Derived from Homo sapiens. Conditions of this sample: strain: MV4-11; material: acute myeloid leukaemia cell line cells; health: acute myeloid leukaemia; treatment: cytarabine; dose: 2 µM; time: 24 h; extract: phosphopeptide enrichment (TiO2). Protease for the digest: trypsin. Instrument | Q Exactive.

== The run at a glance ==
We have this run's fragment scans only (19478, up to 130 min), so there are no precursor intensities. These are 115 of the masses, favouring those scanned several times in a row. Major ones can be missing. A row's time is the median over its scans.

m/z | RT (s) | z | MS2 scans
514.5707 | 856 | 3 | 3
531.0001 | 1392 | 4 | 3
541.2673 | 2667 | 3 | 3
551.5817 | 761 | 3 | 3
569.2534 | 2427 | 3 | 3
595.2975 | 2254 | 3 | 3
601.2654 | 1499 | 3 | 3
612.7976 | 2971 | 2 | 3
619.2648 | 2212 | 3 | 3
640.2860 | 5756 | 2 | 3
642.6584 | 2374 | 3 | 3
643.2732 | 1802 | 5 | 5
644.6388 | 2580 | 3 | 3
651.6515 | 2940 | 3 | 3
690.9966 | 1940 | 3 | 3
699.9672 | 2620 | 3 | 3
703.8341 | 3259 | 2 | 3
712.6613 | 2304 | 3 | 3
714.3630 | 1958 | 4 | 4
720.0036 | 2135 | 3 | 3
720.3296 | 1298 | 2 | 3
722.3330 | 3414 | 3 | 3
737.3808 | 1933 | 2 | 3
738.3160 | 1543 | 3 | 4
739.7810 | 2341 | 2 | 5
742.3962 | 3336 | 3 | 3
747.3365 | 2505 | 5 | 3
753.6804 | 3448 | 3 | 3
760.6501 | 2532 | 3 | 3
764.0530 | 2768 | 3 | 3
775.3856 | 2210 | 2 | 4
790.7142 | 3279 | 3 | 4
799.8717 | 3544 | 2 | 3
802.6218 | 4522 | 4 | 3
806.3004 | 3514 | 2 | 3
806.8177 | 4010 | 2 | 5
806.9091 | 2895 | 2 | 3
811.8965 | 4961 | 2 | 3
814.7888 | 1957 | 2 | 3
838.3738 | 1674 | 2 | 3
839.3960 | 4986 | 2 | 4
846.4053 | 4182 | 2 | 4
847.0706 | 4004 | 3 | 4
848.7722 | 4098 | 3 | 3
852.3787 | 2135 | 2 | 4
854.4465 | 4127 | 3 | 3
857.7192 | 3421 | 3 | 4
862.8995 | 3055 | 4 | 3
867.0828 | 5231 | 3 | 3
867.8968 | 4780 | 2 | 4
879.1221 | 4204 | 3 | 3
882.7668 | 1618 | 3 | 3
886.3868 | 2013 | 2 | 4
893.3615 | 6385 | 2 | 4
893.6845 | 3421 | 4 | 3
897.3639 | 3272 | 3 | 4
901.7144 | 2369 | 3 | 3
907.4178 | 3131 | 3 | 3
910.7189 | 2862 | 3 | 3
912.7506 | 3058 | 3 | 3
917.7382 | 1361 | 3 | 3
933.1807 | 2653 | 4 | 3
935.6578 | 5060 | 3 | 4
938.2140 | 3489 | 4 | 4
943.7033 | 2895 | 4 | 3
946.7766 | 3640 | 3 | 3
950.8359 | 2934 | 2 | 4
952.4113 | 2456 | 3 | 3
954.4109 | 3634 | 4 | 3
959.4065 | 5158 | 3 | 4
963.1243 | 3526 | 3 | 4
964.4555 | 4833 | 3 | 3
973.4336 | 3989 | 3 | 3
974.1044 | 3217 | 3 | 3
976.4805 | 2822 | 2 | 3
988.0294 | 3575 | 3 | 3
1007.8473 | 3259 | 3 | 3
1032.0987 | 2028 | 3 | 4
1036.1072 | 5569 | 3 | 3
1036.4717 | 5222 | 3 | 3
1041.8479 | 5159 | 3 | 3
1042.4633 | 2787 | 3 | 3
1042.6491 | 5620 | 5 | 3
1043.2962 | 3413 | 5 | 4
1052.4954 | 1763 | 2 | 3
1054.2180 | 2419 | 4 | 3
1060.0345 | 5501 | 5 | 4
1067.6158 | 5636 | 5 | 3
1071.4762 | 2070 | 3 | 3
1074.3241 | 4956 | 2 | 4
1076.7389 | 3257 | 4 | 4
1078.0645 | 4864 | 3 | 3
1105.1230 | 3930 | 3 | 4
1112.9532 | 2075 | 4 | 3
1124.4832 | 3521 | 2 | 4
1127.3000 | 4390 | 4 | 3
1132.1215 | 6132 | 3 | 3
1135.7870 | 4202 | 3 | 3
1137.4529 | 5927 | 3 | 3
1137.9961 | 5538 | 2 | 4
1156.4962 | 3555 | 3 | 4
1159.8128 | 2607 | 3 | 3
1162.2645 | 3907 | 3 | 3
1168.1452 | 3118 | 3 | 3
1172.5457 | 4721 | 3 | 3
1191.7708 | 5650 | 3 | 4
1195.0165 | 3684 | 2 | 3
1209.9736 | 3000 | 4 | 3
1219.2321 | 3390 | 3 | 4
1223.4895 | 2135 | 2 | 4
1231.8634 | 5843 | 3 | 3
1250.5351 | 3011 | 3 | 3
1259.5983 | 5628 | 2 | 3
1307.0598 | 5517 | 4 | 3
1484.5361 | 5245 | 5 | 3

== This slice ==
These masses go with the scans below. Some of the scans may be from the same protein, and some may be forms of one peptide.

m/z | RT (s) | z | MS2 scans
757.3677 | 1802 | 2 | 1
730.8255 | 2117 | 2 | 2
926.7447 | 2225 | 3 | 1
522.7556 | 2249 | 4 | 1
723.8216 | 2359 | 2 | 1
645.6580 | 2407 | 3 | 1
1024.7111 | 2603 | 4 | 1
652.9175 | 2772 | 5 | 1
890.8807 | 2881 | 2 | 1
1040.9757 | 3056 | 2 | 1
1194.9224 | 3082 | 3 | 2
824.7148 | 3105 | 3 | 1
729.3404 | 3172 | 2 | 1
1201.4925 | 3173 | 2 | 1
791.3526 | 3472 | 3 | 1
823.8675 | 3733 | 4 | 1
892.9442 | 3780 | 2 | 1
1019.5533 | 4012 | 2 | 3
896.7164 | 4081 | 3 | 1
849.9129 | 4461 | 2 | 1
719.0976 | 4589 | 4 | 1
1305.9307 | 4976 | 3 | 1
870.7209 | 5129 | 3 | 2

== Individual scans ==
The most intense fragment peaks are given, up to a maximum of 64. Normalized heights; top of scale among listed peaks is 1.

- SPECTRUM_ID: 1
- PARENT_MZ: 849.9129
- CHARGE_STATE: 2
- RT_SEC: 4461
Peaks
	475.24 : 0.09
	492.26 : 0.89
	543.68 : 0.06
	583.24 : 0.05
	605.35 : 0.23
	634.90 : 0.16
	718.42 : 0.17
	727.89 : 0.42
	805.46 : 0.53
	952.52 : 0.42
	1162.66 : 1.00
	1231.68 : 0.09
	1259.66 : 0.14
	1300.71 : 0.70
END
Sequences that fit: {"AGPGSS(ph)PLFSLLPGYR": "85%", "AGPGS(ph)SPLFSLLPGYR": "5%"}
The fragments leave the site open.
Protein: Nonsense-mediated mRNA decay factor SMG9 (SMG9, Q9H0W8)
Matched peaks for the first candidate:
1162.66,y10
492.26,y4
805.46,y7
952.52,y8
605.35,y5
718.42,y6
475.24,y4-NH3
1231.68,y11-H3PO4

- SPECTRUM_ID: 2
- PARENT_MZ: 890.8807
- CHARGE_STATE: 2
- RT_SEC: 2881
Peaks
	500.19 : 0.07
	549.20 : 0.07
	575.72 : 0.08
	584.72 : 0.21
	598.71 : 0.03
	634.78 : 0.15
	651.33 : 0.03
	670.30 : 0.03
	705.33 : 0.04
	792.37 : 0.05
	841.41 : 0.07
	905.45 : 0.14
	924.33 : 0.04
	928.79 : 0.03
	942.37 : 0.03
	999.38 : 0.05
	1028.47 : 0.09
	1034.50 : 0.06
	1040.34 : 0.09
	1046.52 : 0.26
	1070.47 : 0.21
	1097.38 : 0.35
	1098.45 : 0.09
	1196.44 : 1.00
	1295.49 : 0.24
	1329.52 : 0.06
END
Sequences that fit: {"SLSES(ph)YELSSDLQDK": "35%", "SLS(ph)ESYELSSDLQDK": "25%", "S(ph)LSESYELSSDLQDK": "25%", "SLSESY(ph)ELSSDLQDK": "5%"}
The fragments leave the site open.
Protein: IQ motif and SEC7 domain-containing protein 1 (IQSEC1, Q6DN90)
Matched peaks for the first candidate:
905.45,y8
1034.50,y9
792.37,y7
705.33,y6

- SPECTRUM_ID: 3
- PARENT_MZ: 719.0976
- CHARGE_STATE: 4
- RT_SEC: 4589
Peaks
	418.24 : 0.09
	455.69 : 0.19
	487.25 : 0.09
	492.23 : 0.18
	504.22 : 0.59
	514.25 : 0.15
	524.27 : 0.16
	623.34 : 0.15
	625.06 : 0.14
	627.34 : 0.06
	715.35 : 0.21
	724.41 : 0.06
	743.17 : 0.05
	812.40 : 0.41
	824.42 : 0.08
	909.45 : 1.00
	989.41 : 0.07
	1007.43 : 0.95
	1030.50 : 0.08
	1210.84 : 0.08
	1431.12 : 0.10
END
Sequences that fit: {"EAEALLQSMGLTPESPIVPPPMS(ph)PSSK": "85%"}
Protein: Isoform 2B of Cytoplasmic dynein 1 intermediate chain 2 (DYNC1I2, Q13409-2)
Matched peaks:
909.45,y9-H3PO4
1007.43,y9
504.22,y9++
812.40,y8-H3PO4
715.35,y7-H3PO4
455.69,y8++
623.34,internal PESPIV
514.25,b5
418.24,y4
487.25,y5-H3PO4
824.42,b8-H2O
1030.50,b10
989.41,y9-H2O
627.34,b6

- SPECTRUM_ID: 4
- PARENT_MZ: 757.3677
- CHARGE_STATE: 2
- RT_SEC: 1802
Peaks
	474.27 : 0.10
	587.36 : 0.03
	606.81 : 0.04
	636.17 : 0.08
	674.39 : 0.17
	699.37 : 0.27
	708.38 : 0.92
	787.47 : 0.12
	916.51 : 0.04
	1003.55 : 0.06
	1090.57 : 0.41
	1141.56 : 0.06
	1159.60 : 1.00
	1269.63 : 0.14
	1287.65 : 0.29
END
Sequences that fit: {"KQS(ph)SSEISLAVER": "85%", "KQSS(ph)SEISLAVER": "10%"}
The fragments leave the site open.
Protein: Protein PRRC2A (PRRC2A, P48634)
Matched peaks for the first candidate:
1159.60,y11-H3PO4
708.38,p-H3PO4++
1090.57,y10
1287.65,y12-H3PO4
674.39,y6
787.47,y7
474.27,y4
1003.55,y9
916.51,y8
587.36,y5

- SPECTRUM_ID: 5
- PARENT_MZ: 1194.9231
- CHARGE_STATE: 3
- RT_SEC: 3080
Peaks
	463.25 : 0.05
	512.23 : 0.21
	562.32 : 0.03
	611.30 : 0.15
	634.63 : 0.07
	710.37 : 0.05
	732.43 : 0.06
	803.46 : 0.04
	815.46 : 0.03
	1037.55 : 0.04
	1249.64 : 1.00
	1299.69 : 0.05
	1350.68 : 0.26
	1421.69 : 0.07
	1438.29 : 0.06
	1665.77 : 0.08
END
Sequences that fit: {"T(ph)LDAEVVEKPAKEETVVENATPDYAAGLVSTQK": "80%", "TLDAEVVEKPAKEET(ph)VVENATPDYAAGLVSTQK": "5%"}
The fragments leave the site open.
Protein: Negative elongation factor A (NELFA, Q9H3P2)
Matched peaks for the first candidate:
1249.64,y12
1350.68,y13
512.23,b5-H3PO4
611.30,b6-H3PO4
732.43,y7
710.37,b7-H3PO4
463.25,y4
1037.55,y10
803.46,y8
562.32,y5

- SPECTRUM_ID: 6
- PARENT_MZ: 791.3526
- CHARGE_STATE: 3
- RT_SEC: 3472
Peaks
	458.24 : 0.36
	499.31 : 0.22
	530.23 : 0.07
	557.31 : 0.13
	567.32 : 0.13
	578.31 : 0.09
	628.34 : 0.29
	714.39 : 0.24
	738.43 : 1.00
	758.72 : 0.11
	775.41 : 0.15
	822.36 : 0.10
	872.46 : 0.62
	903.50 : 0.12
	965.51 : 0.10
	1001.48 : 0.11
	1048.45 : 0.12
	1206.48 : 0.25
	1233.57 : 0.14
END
Sequences that fit: {"S(ph)AYQTIDSAEAPADPFAVPEGR": "40%", "SAYQTIDS(ph)AEAPADPFAVPEGR": "20%", "SAYQT(ph)IDSAEAPADPFAVPEGR": "20%", "SAY(ph)QTIDSAEAPADPFAVPEGR": "10%"}
The fragments leave the site open.
Protein: Type-1 angiotensin II receptor-associated protein (AGTRAP, Q6RW13)
Matched peaks for the first candidate:
872.46,y8
458.24,y4
628.34,y6
775.41,y7
557.31,y5
1048.45,b10-H3PO4

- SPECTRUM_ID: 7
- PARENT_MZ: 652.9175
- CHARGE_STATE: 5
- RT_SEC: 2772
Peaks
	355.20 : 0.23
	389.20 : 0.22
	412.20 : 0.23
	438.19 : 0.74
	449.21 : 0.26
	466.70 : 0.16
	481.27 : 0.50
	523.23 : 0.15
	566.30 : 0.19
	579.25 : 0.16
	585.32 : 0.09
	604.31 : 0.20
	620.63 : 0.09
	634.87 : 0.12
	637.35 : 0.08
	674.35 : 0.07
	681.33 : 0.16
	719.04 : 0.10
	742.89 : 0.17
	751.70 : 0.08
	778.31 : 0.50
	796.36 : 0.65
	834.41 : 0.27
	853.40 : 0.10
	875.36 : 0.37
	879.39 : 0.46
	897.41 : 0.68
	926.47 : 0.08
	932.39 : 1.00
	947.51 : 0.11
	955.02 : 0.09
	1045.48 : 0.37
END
Sequences that fit: {"RPTPNDDTLDEGVGLVHSNIATEHIPS(ph)PAK": "60%"}
Protein: Hydroxymethylglutaryl-CoA synthase, cytoplasmic (HMGCS1, Q01581), if the peptide is right
Matched peaks:
897.41,b8
796.36,b7
481.27,y5-H3PO4
879.39,b8-H2O
449.21,b8++
355.20,b3
566.30,b5
681.33,b6
579.25,y5
955.02,y19-H3PO4++

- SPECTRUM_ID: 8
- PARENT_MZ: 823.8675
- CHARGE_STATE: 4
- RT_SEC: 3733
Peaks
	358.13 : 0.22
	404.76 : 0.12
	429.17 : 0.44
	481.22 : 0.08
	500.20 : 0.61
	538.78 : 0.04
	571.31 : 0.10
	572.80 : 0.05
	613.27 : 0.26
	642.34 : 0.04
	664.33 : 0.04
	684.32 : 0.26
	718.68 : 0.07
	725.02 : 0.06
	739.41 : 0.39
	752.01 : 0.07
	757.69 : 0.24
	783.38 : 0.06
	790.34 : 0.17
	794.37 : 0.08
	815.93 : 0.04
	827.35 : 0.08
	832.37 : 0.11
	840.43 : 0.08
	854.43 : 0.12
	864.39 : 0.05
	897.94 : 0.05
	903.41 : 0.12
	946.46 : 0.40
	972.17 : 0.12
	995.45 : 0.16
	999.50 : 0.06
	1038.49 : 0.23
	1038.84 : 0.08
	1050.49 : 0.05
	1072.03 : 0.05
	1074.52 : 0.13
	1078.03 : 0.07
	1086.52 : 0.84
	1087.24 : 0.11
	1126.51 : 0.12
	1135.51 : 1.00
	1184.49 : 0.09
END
Sequences that fit: {"(ac)-ADEAALALQPGGS(ph)PSAAGADREAASS(ph)PAGEPLR": "70%", "(ac)-ADEAALALQPGGS(ph)PSAAGADREAAS(ph)SPAGEPLR": "15%"}
The fragments leave the site open.
Protein: NAD-dependent protein deacetylase sirtuin-1 (SIRT1, Q96EB6)
Matched peaks for the first candidate:
1135.51,y11
500.20,b5
429.17,b4
946.46,y20-H3PO4++
739.41,y7
613.27,b6
684.32,b7
995.45,y20++
854.43,y18-H3PO4++
903.41,y18++
832.37,y16++
571.31,y5
1184.49,y24++
783.38,y16-H3PO4++
897.94,y19-H3PO4++

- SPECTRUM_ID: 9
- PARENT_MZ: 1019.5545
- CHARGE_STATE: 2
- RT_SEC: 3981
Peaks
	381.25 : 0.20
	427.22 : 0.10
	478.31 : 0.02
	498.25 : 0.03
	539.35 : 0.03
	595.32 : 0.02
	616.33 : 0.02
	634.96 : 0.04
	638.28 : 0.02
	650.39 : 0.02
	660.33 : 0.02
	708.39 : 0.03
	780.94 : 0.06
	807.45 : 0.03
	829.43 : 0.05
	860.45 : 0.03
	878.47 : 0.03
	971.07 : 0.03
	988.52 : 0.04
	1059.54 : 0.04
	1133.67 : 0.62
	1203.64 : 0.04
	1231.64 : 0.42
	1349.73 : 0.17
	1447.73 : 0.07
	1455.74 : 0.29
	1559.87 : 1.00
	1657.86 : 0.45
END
Sequences that fit: {"VPLAPITDPQQLQLS(ph)PLK": "90%"}
Protein: Ribonucleoside-diphosphate reductase subunit M2 (RRM2, P31350)
Matched peaks:
1559.87,y14-H3PO4
1133.67,y10-H3PO4
1657.86,y14
1231.64,y10
381.25,b4
1349.73,y12-H3PO4
427.22,internal PITD
1447.73,y12
829.43,y14++
988.52,y8-H2O
807.45,b8
878.47,y7
860.45,y7-H2O
539.35,y5-H3PO4
478.31,b5
595.32,internal PQQLQ
616.33,y10++

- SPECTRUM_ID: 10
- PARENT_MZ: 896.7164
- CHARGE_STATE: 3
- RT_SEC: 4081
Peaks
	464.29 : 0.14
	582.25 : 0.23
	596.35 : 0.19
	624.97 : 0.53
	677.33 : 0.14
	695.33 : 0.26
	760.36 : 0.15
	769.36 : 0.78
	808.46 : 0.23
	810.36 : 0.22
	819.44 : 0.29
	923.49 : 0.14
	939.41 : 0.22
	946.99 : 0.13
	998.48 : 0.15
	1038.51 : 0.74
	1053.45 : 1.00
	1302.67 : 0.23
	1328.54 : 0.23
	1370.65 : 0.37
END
Sequences that fit: {"SHELDIDENPAS(ph)DFDDSGSLLGFK": "90%"}
Protein: Trimethylguanosine synthase (TGS1, Q96RS0)
Matched peaks:
1053.45,b9
769.36,y15-H3PO4++
1038.51,y10
695.33,b6
808.46,y8
582.25,b5
939.41,b8
810.36,b7
464.29,y4
923.49,y9
677.33,b6-H2O

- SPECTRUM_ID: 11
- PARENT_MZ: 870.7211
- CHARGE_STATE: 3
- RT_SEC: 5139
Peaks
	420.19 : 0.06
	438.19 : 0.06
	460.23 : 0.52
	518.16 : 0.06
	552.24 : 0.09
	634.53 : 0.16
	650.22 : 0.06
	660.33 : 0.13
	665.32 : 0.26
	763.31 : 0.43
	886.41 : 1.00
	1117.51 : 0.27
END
Sequences that fit: {"(pyro)-QGS(ph)SLNLFEDVQITEPEAEPESK": "30%", "(pyro)-QGSS(ph)LNLFEDVQITEPEAEPESK": "30%"}
The fragments leave the site open.
Protein: Rab11 family-interacting protein 1 (RAB11FIP1, Q6WKZ4), if the peptide is right
Matched peaks for the first candidate:
886.41,y8
460.23,y4
763.31,b7
665.32,b7-H3PO4
660.33,y6
552.24,b6-H3PO4
650.22,b6
518.16,b5-H2O

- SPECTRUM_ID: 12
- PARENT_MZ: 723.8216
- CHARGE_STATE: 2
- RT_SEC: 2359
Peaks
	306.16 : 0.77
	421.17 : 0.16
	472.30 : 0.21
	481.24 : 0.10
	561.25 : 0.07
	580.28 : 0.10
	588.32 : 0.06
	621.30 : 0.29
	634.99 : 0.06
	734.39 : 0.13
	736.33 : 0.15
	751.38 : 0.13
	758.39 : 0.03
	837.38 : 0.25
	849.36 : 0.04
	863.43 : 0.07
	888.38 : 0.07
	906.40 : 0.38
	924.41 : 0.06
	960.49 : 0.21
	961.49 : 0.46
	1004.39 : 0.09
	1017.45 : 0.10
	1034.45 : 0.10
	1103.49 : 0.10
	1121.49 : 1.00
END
Sequences that fit: {"EYVMSTGAC(cam)SVSR": "80%"}
Protein: Acyl-CoA wax alcohol acyltransferase 2 (AWAT2, Q6E213), if the peptide is right
Matched peaks:
906.40,y9-H2O
837.38,y8
736.33,y7
924.41,y9

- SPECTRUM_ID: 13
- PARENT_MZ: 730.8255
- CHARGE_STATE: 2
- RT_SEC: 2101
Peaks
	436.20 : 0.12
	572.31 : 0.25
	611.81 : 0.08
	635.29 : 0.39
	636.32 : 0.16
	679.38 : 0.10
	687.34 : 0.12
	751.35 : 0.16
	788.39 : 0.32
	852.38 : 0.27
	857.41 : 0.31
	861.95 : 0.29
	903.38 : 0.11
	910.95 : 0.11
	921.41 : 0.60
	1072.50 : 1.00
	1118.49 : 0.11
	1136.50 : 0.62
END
Sequences that fit: {"ILSQS(ph)TDSLNM(ox)R": "90%", "ILSQST(ph)DSLNM(ox)R": "5%"}
The fragments leave the site open.
Protein: Rho guanine nucleotide exchange factor 2 (ARHGEF2, Q92974)
Matched peaks for the first candidate:
1136.50,y10-H3PO4
921.41,y8-H3PO4
788.39,y7-CH4SO
852.38,y7
572.31,y5-CH4SO
751.35,y6
636.32,y5
436.20,y3
687.34,y6-CH4SO

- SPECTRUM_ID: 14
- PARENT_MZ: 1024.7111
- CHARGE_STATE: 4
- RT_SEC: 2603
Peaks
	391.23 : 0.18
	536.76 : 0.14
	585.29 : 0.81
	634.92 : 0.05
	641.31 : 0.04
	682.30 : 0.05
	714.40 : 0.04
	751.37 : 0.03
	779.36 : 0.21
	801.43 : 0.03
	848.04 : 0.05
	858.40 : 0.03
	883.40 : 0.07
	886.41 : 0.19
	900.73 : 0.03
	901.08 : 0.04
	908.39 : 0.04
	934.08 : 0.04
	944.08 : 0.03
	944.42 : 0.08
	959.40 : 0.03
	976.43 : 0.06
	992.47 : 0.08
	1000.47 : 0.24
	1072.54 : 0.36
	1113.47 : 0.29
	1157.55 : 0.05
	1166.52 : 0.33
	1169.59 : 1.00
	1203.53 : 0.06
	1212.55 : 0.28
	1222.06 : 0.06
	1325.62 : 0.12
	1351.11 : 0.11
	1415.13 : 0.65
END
Sequences that fit: {"(pyro)-QIAQSKEDDDVIVNKPHVS(ph)DEEEEEPPFYHHPFK": "60%"}
Protein: Protein SON (SON, P18583), if the peptide is right
Matched peaks:
1169.59,y9
585.29,y9++
1415.13,b25-H3PO4++
1072.54,y8
1166.52,y19-H3PO4++
1113.47,b10
1212.55,b11
779.36,internal PPFYHH
536.76,y8++
1325.62,b12
883.40,b8
976.43,b25+++
641.31,y10-NH3++
751.37,b7-NH3

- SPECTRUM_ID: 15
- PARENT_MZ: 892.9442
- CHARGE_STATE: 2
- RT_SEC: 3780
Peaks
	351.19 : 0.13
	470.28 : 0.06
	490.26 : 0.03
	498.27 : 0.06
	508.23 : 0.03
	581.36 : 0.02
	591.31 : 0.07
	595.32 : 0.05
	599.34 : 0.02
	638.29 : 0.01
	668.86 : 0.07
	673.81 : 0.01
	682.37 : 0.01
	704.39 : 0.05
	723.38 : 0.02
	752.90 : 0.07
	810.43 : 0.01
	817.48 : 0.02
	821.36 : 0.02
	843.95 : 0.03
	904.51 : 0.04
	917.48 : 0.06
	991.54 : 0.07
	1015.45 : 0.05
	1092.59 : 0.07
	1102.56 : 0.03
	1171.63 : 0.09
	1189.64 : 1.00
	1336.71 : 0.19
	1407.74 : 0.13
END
Sequences that fit: {"S(ph)LPAFPTSSLLTQSQK": "99%"}
Protein: Lysosomal-trafficking regulator (LYST, Q99698)
Matched peaks:
1189.64,y11
1336.71,y12
1407.74,y13
1171.63,y11-H2O
991.54,y9
1092.59,y10
591.31,y5
668.86,y12++
752.90,y14++
498.27,b5-H3PO4
704.39,y6
904.51,y8
843.95,p-H3PO4++
490.26,y4
817.48,y7
599.34,internal PTSSLL

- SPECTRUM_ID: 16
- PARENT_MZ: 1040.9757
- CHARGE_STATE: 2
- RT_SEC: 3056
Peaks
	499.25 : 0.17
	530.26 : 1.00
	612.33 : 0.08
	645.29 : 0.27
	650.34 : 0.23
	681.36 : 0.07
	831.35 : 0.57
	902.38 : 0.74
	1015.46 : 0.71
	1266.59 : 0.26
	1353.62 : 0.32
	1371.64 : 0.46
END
Sequences that fit: {"AAVQELSS(ph)SILAGEDPEER": "35%", "AAVQELS(ph)SSILAGEDPEER": "25%", "AAVQELSSS(ph)ILAGEDPEER": "25%"}
The fragments leave the site open.
Protein: Presenilin-1 (PSEN1, P49768)
Matched peaks for the first candidate:
530.26,y4
902.38,y8
1015.46,y9
831.35,y7
1371.64,y13-H3PO4
645.29,y5
499.25,b5
612.33,b6
681.36,b7-H2O

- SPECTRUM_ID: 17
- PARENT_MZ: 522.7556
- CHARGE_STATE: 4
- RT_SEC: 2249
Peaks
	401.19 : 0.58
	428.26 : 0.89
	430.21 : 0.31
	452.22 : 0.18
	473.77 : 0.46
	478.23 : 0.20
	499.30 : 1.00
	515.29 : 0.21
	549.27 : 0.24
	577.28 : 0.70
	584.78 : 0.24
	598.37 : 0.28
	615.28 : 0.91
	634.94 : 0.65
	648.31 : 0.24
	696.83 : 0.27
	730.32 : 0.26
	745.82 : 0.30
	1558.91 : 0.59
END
Sequences that fit: {"RTDGFAEAIHS(ph)PQVAGVPR": "90%"}
Protein: Nucleoprotein TPR (TPR, P12270)
Matched peaks:
499.30,y5
428.26,y4
577.28,b5
430.21,b4
745.82,b13++
598.37,y6
696.83,b13-H3PO4++
648.31,b6
515.29,y10-H3PO4++

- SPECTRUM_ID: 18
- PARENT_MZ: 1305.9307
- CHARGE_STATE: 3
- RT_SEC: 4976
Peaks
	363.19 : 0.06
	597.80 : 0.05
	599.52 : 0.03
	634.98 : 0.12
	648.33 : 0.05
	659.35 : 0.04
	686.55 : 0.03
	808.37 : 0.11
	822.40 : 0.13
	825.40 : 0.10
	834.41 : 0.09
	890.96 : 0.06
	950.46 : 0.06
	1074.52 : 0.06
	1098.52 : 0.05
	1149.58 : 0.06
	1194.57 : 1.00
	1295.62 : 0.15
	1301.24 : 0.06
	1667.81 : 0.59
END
Sequences that fit: {"GQYYGGS(ph)LPNVNQIGSGTM(ox)DLPFQTPFQSSGLDTSR": "35%", "GQYYGGSLPNVNQIGS(ph)GTM(ox)DLPFQTPFQSSGLDTSR": "25%", "GQYYGGSLPNVNQIGSGT(ph)M(ox)DLPFQTPFQSSGLDTSR": "15%"}
The fragments leave the site open.
Protein: CREB-regulated transcription coactivator 1 (CRTC1, Q6UUV9), if the peptide is right
Matched peaks for the first candidate:
1194.57,y11
1667.81,y15
1295.62,y12
822.40,y8
808.37,b8-H3PO4
825.40,y15-H2O++
834.41,y15++
950.46,y9
363.19,y3
890.96,y16++
648.33,y6
597.80,y11++

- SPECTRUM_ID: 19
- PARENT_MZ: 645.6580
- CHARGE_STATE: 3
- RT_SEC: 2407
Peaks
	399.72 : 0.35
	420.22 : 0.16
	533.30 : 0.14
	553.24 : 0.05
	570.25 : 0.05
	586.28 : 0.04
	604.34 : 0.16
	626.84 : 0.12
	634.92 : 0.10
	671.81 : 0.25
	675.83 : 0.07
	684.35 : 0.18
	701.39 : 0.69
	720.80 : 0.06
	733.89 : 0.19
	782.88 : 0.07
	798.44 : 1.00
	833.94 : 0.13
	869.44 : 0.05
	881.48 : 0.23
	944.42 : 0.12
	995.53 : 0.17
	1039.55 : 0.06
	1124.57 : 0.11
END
Sequences that fit: {"GLSLVDKENT(ph)PPALSGTR": "99%"}
Protein: Ribonucleoside-diphosphate reductase subunit M2 (RRM2, P31350)
Matched peaks:
798.44,y8
701.39,y7
399.72,y8++
881.48,y9-H3PO4
733.89,y14-H3PO4++
684.35,y13-H3PO4++
995.53,y10-H3PO4
420.22,y4
604.34,y6
533.30,y5
833.94,y16-H3PO4++
626.84,y12-H3PO4++
1124.57,y11-H3PO4
782.88,y14++
675.83,y12++
1039.55,b10-H3PO4

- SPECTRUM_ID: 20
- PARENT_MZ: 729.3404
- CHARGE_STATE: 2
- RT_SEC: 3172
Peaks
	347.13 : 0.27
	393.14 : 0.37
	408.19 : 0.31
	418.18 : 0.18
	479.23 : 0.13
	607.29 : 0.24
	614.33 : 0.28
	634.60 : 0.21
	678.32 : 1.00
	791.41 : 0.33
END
Sequences that fit: {"LFM(ox)AQALQEYNN": "90%"}
Protein: Eukaryotic translation initiation factor 3 subunit H (EIF3H, O15372)
Matched peaks:
678.32,b6
393.14,y3-NH3
791.41,b7
408.19,b3
614.33,b6-CH4SO
347.13,internal M(ox)AQ
607.29,b5
479.23,b4

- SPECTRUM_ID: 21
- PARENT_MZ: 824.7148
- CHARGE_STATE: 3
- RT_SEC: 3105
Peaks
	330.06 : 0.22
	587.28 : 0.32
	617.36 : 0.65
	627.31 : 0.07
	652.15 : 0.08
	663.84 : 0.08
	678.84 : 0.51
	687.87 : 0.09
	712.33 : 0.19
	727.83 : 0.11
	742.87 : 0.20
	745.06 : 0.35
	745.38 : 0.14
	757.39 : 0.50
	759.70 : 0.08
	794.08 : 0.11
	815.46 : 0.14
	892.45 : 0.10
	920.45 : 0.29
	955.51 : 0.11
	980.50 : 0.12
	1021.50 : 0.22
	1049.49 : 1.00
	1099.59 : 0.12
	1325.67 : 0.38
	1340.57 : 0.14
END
Sequences that fit: {"RSDLDLGYEPEGSAS(ph)PTPPYLK": "80%", "RSDLDLGYEPEGS(ph)ASPTPPYLK": "10%"}
The fragments leave the site open.
Protein: Axin-1 (AXIN1, O15169)
Matched peaks for the first candidate:
1049.49,b9
617.36,y5
757.39,b7
1325.67,y13-H3PO4
587.28,b5
920.45,b8
712.33,y13++
815.46,y7
1099.59,y11-H3PO4
955.51,y9-H3PO4
892.45,a8

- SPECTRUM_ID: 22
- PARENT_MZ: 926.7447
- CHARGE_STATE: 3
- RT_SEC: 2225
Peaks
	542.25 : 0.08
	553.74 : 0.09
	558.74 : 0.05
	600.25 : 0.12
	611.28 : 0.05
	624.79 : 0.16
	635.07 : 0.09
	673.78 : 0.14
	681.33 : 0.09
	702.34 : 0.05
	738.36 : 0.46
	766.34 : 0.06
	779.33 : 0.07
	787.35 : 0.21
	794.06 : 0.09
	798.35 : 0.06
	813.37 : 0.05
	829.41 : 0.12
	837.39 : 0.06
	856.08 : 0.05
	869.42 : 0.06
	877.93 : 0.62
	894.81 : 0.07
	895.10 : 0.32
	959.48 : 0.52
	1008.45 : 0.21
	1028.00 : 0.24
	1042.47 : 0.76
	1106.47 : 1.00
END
Sequences that fit: {"ARPPS(ph)EHNTEFLNVPDQGM(ox)AGMQR": "40%", "ARPPS(ph)EHNTEFLNVPDQGMAGM(ox)QR": "30%", "ARPPSEHNT(ph)EFLNVPDQGM(ox)AGMQR": "20%"}
The fragments leave the site open.
Protein: Unconventional myosin-If (MYO1F, O00160)
Matched peaks for the first candidate:
1106.47,y10
1042.47,y10-CH4SO
738.36,b13-H3PO4++
787.35,b13++
624.79,b11-H3PO4++
673.78,b11++
600.25,b10++
681.33,b12-H3PO4++
553.74,y10++
766.34,y7
702.34,y7-CH4SO

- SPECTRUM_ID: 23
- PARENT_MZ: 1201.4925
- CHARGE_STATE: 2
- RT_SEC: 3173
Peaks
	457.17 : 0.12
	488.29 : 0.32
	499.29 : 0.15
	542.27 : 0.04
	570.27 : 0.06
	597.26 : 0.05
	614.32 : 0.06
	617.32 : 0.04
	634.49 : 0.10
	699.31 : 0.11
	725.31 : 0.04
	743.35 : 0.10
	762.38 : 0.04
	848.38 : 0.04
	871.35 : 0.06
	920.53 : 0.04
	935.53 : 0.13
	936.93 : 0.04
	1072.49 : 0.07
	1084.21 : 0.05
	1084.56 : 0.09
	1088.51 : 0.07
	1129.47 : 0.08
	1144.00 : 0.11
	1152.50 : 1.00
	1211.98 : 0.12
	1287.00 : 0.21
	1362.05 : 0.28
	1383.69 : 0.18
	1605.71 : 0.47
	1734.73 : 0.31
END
Sequences that fit: {"DHFGLEGDEESTMLEDSVS(ph)PK": "75%", "DHFGLEGDEESTMLEDS(ph)VSPK": "25%"}
The fragments leave the site open.
Protein: Talin-1 (TLN1, Q9Y490)
Matched peaks for the first candidate:
1152.50,p-H3PO4++
1605.71,y15-H3PO4
1734.73,y16-H3PO4
499.29,y5-H3PO4
457.17,b4
1144.00,y20++
699.31,b6
743.35,y7-H3PO4
1129.47,b10
1088.51,y10-H3PO4
614.32,y6-H3PO4
871.35,b8
570.27,b5
597.26,y5
542.27,a5

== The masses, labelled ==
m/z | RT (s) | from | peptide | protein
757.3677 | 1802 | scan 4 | KQS(ph)SSEISLAVER (site uncertain) | PRRC2A
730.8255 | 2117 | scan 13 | ILSQS(ph)TDSLNM(ox)R (site uncertain) | ARHGEF2
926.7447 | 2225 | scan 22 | ARPPS(ph)EHNTEFLNVPDQGM(ox)AGMQR (site uncertain) | MYO1F
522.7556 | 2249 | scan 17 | RTDGFAEAIHS(ph)PQVAGVPR | TPR
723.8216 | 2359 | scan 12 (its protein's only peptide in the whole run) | EYVMSTGAC(cam)SVSR (uncertain) | AWAT2, if the peptide is right (rests on one peptide)
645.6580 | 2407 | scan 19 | GLSLVDKENT(ph)PPALSGTR | RRM2
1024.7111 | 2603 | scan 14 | (pyro)-QIAQSKEDDDVIVNKPHVS(ph)DEEEEEPPFYHHPFK (uncertain) | SON, if the peptide is right
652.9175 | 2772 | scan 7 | RPTPNDDTLDEGVGLVHSNIATEHIPS(ph)PAK (uncertain) | HMGCS1, if the peptide is right
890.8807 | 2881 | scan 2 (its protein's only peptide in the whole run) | SLSES(ph)YELSSDLQDK (site uncertain) | IQSEC1 (rests on one peptide)
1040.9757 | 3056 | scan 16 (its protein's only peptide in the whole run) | AAVQELSS(ph)SILAGEDPEER (site uncertain) | PSEN1 (rests on one peptide)
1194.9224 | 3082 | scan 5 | T(ph)LDAEVVEKPAKEETVVENATPDYAAGLVSTQK (site uncertain) | NELFA
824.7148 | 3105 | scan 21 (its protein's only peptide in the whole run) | RSDLDLGYEPEGSAS(ph)PTPPYLK (site uncertain) | AXIN1 (rests on one peptide)
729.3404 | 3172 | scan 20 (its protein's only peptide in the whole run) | LFM(ox)AQALQEYNN | EIF3H (rests on one peptide)
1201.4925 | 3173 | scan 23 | DHFGLEGDEESTMLEDSVS(ph)PK (site uncertain) | TLN1
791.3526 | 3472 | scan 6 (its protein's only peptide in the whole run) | S(ph)AYQTIDSAEAPADPFAVPEGR (site uncertain) | AGTRAP (rests on one peptide)
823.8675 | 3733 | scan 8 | (ac)-ADEAALALQPGGS(ph)PSAAGADREAASS(ph)PAGEPLR (site uncertain) | SIRT1
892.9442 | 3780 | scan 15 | S(ph)LPAFPTSSLLTQSQK | LYST
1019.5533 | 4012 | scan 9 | VPLAPITDPQQLQLS(ph)PLK | RRM2
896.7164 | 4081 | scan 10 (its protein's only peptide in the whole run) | SHELDIDENPAS(ph)DFDDSGSLLGFK | TGS1 (rests on one peptide)
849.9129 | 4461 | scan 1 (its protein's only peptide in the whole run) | AGPGSS(ph)PLFSLLPGYR (site uncertain) | SMG9 (rests on one peptide)
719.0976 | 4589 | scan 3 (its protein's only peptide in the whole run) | EAEALLQSMGLTPESPIVPPPMS(ph)PSSK | DYNC1I2 (rests on one peptide)
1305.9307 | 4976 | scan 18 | GQYYGGS(ph)LPNVNQIGSGTM(ox)DLPFQTPFQSSGLDTSR (only a guess) | CRTC1, if the peptide is right
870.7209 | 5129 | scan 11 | (pyro)-QGS(ph)SLNLFEDVQITEPEAEPESK (only a guess) | RAB11FIP1, if the peptide is right

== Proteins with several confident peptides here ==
- Scans 9 and 19: 2 peptides of Ribonucleoside-diphosphate reductase subunit M2 (RRM2, P31350). These scans cover residues 6-41 of its 389 residues.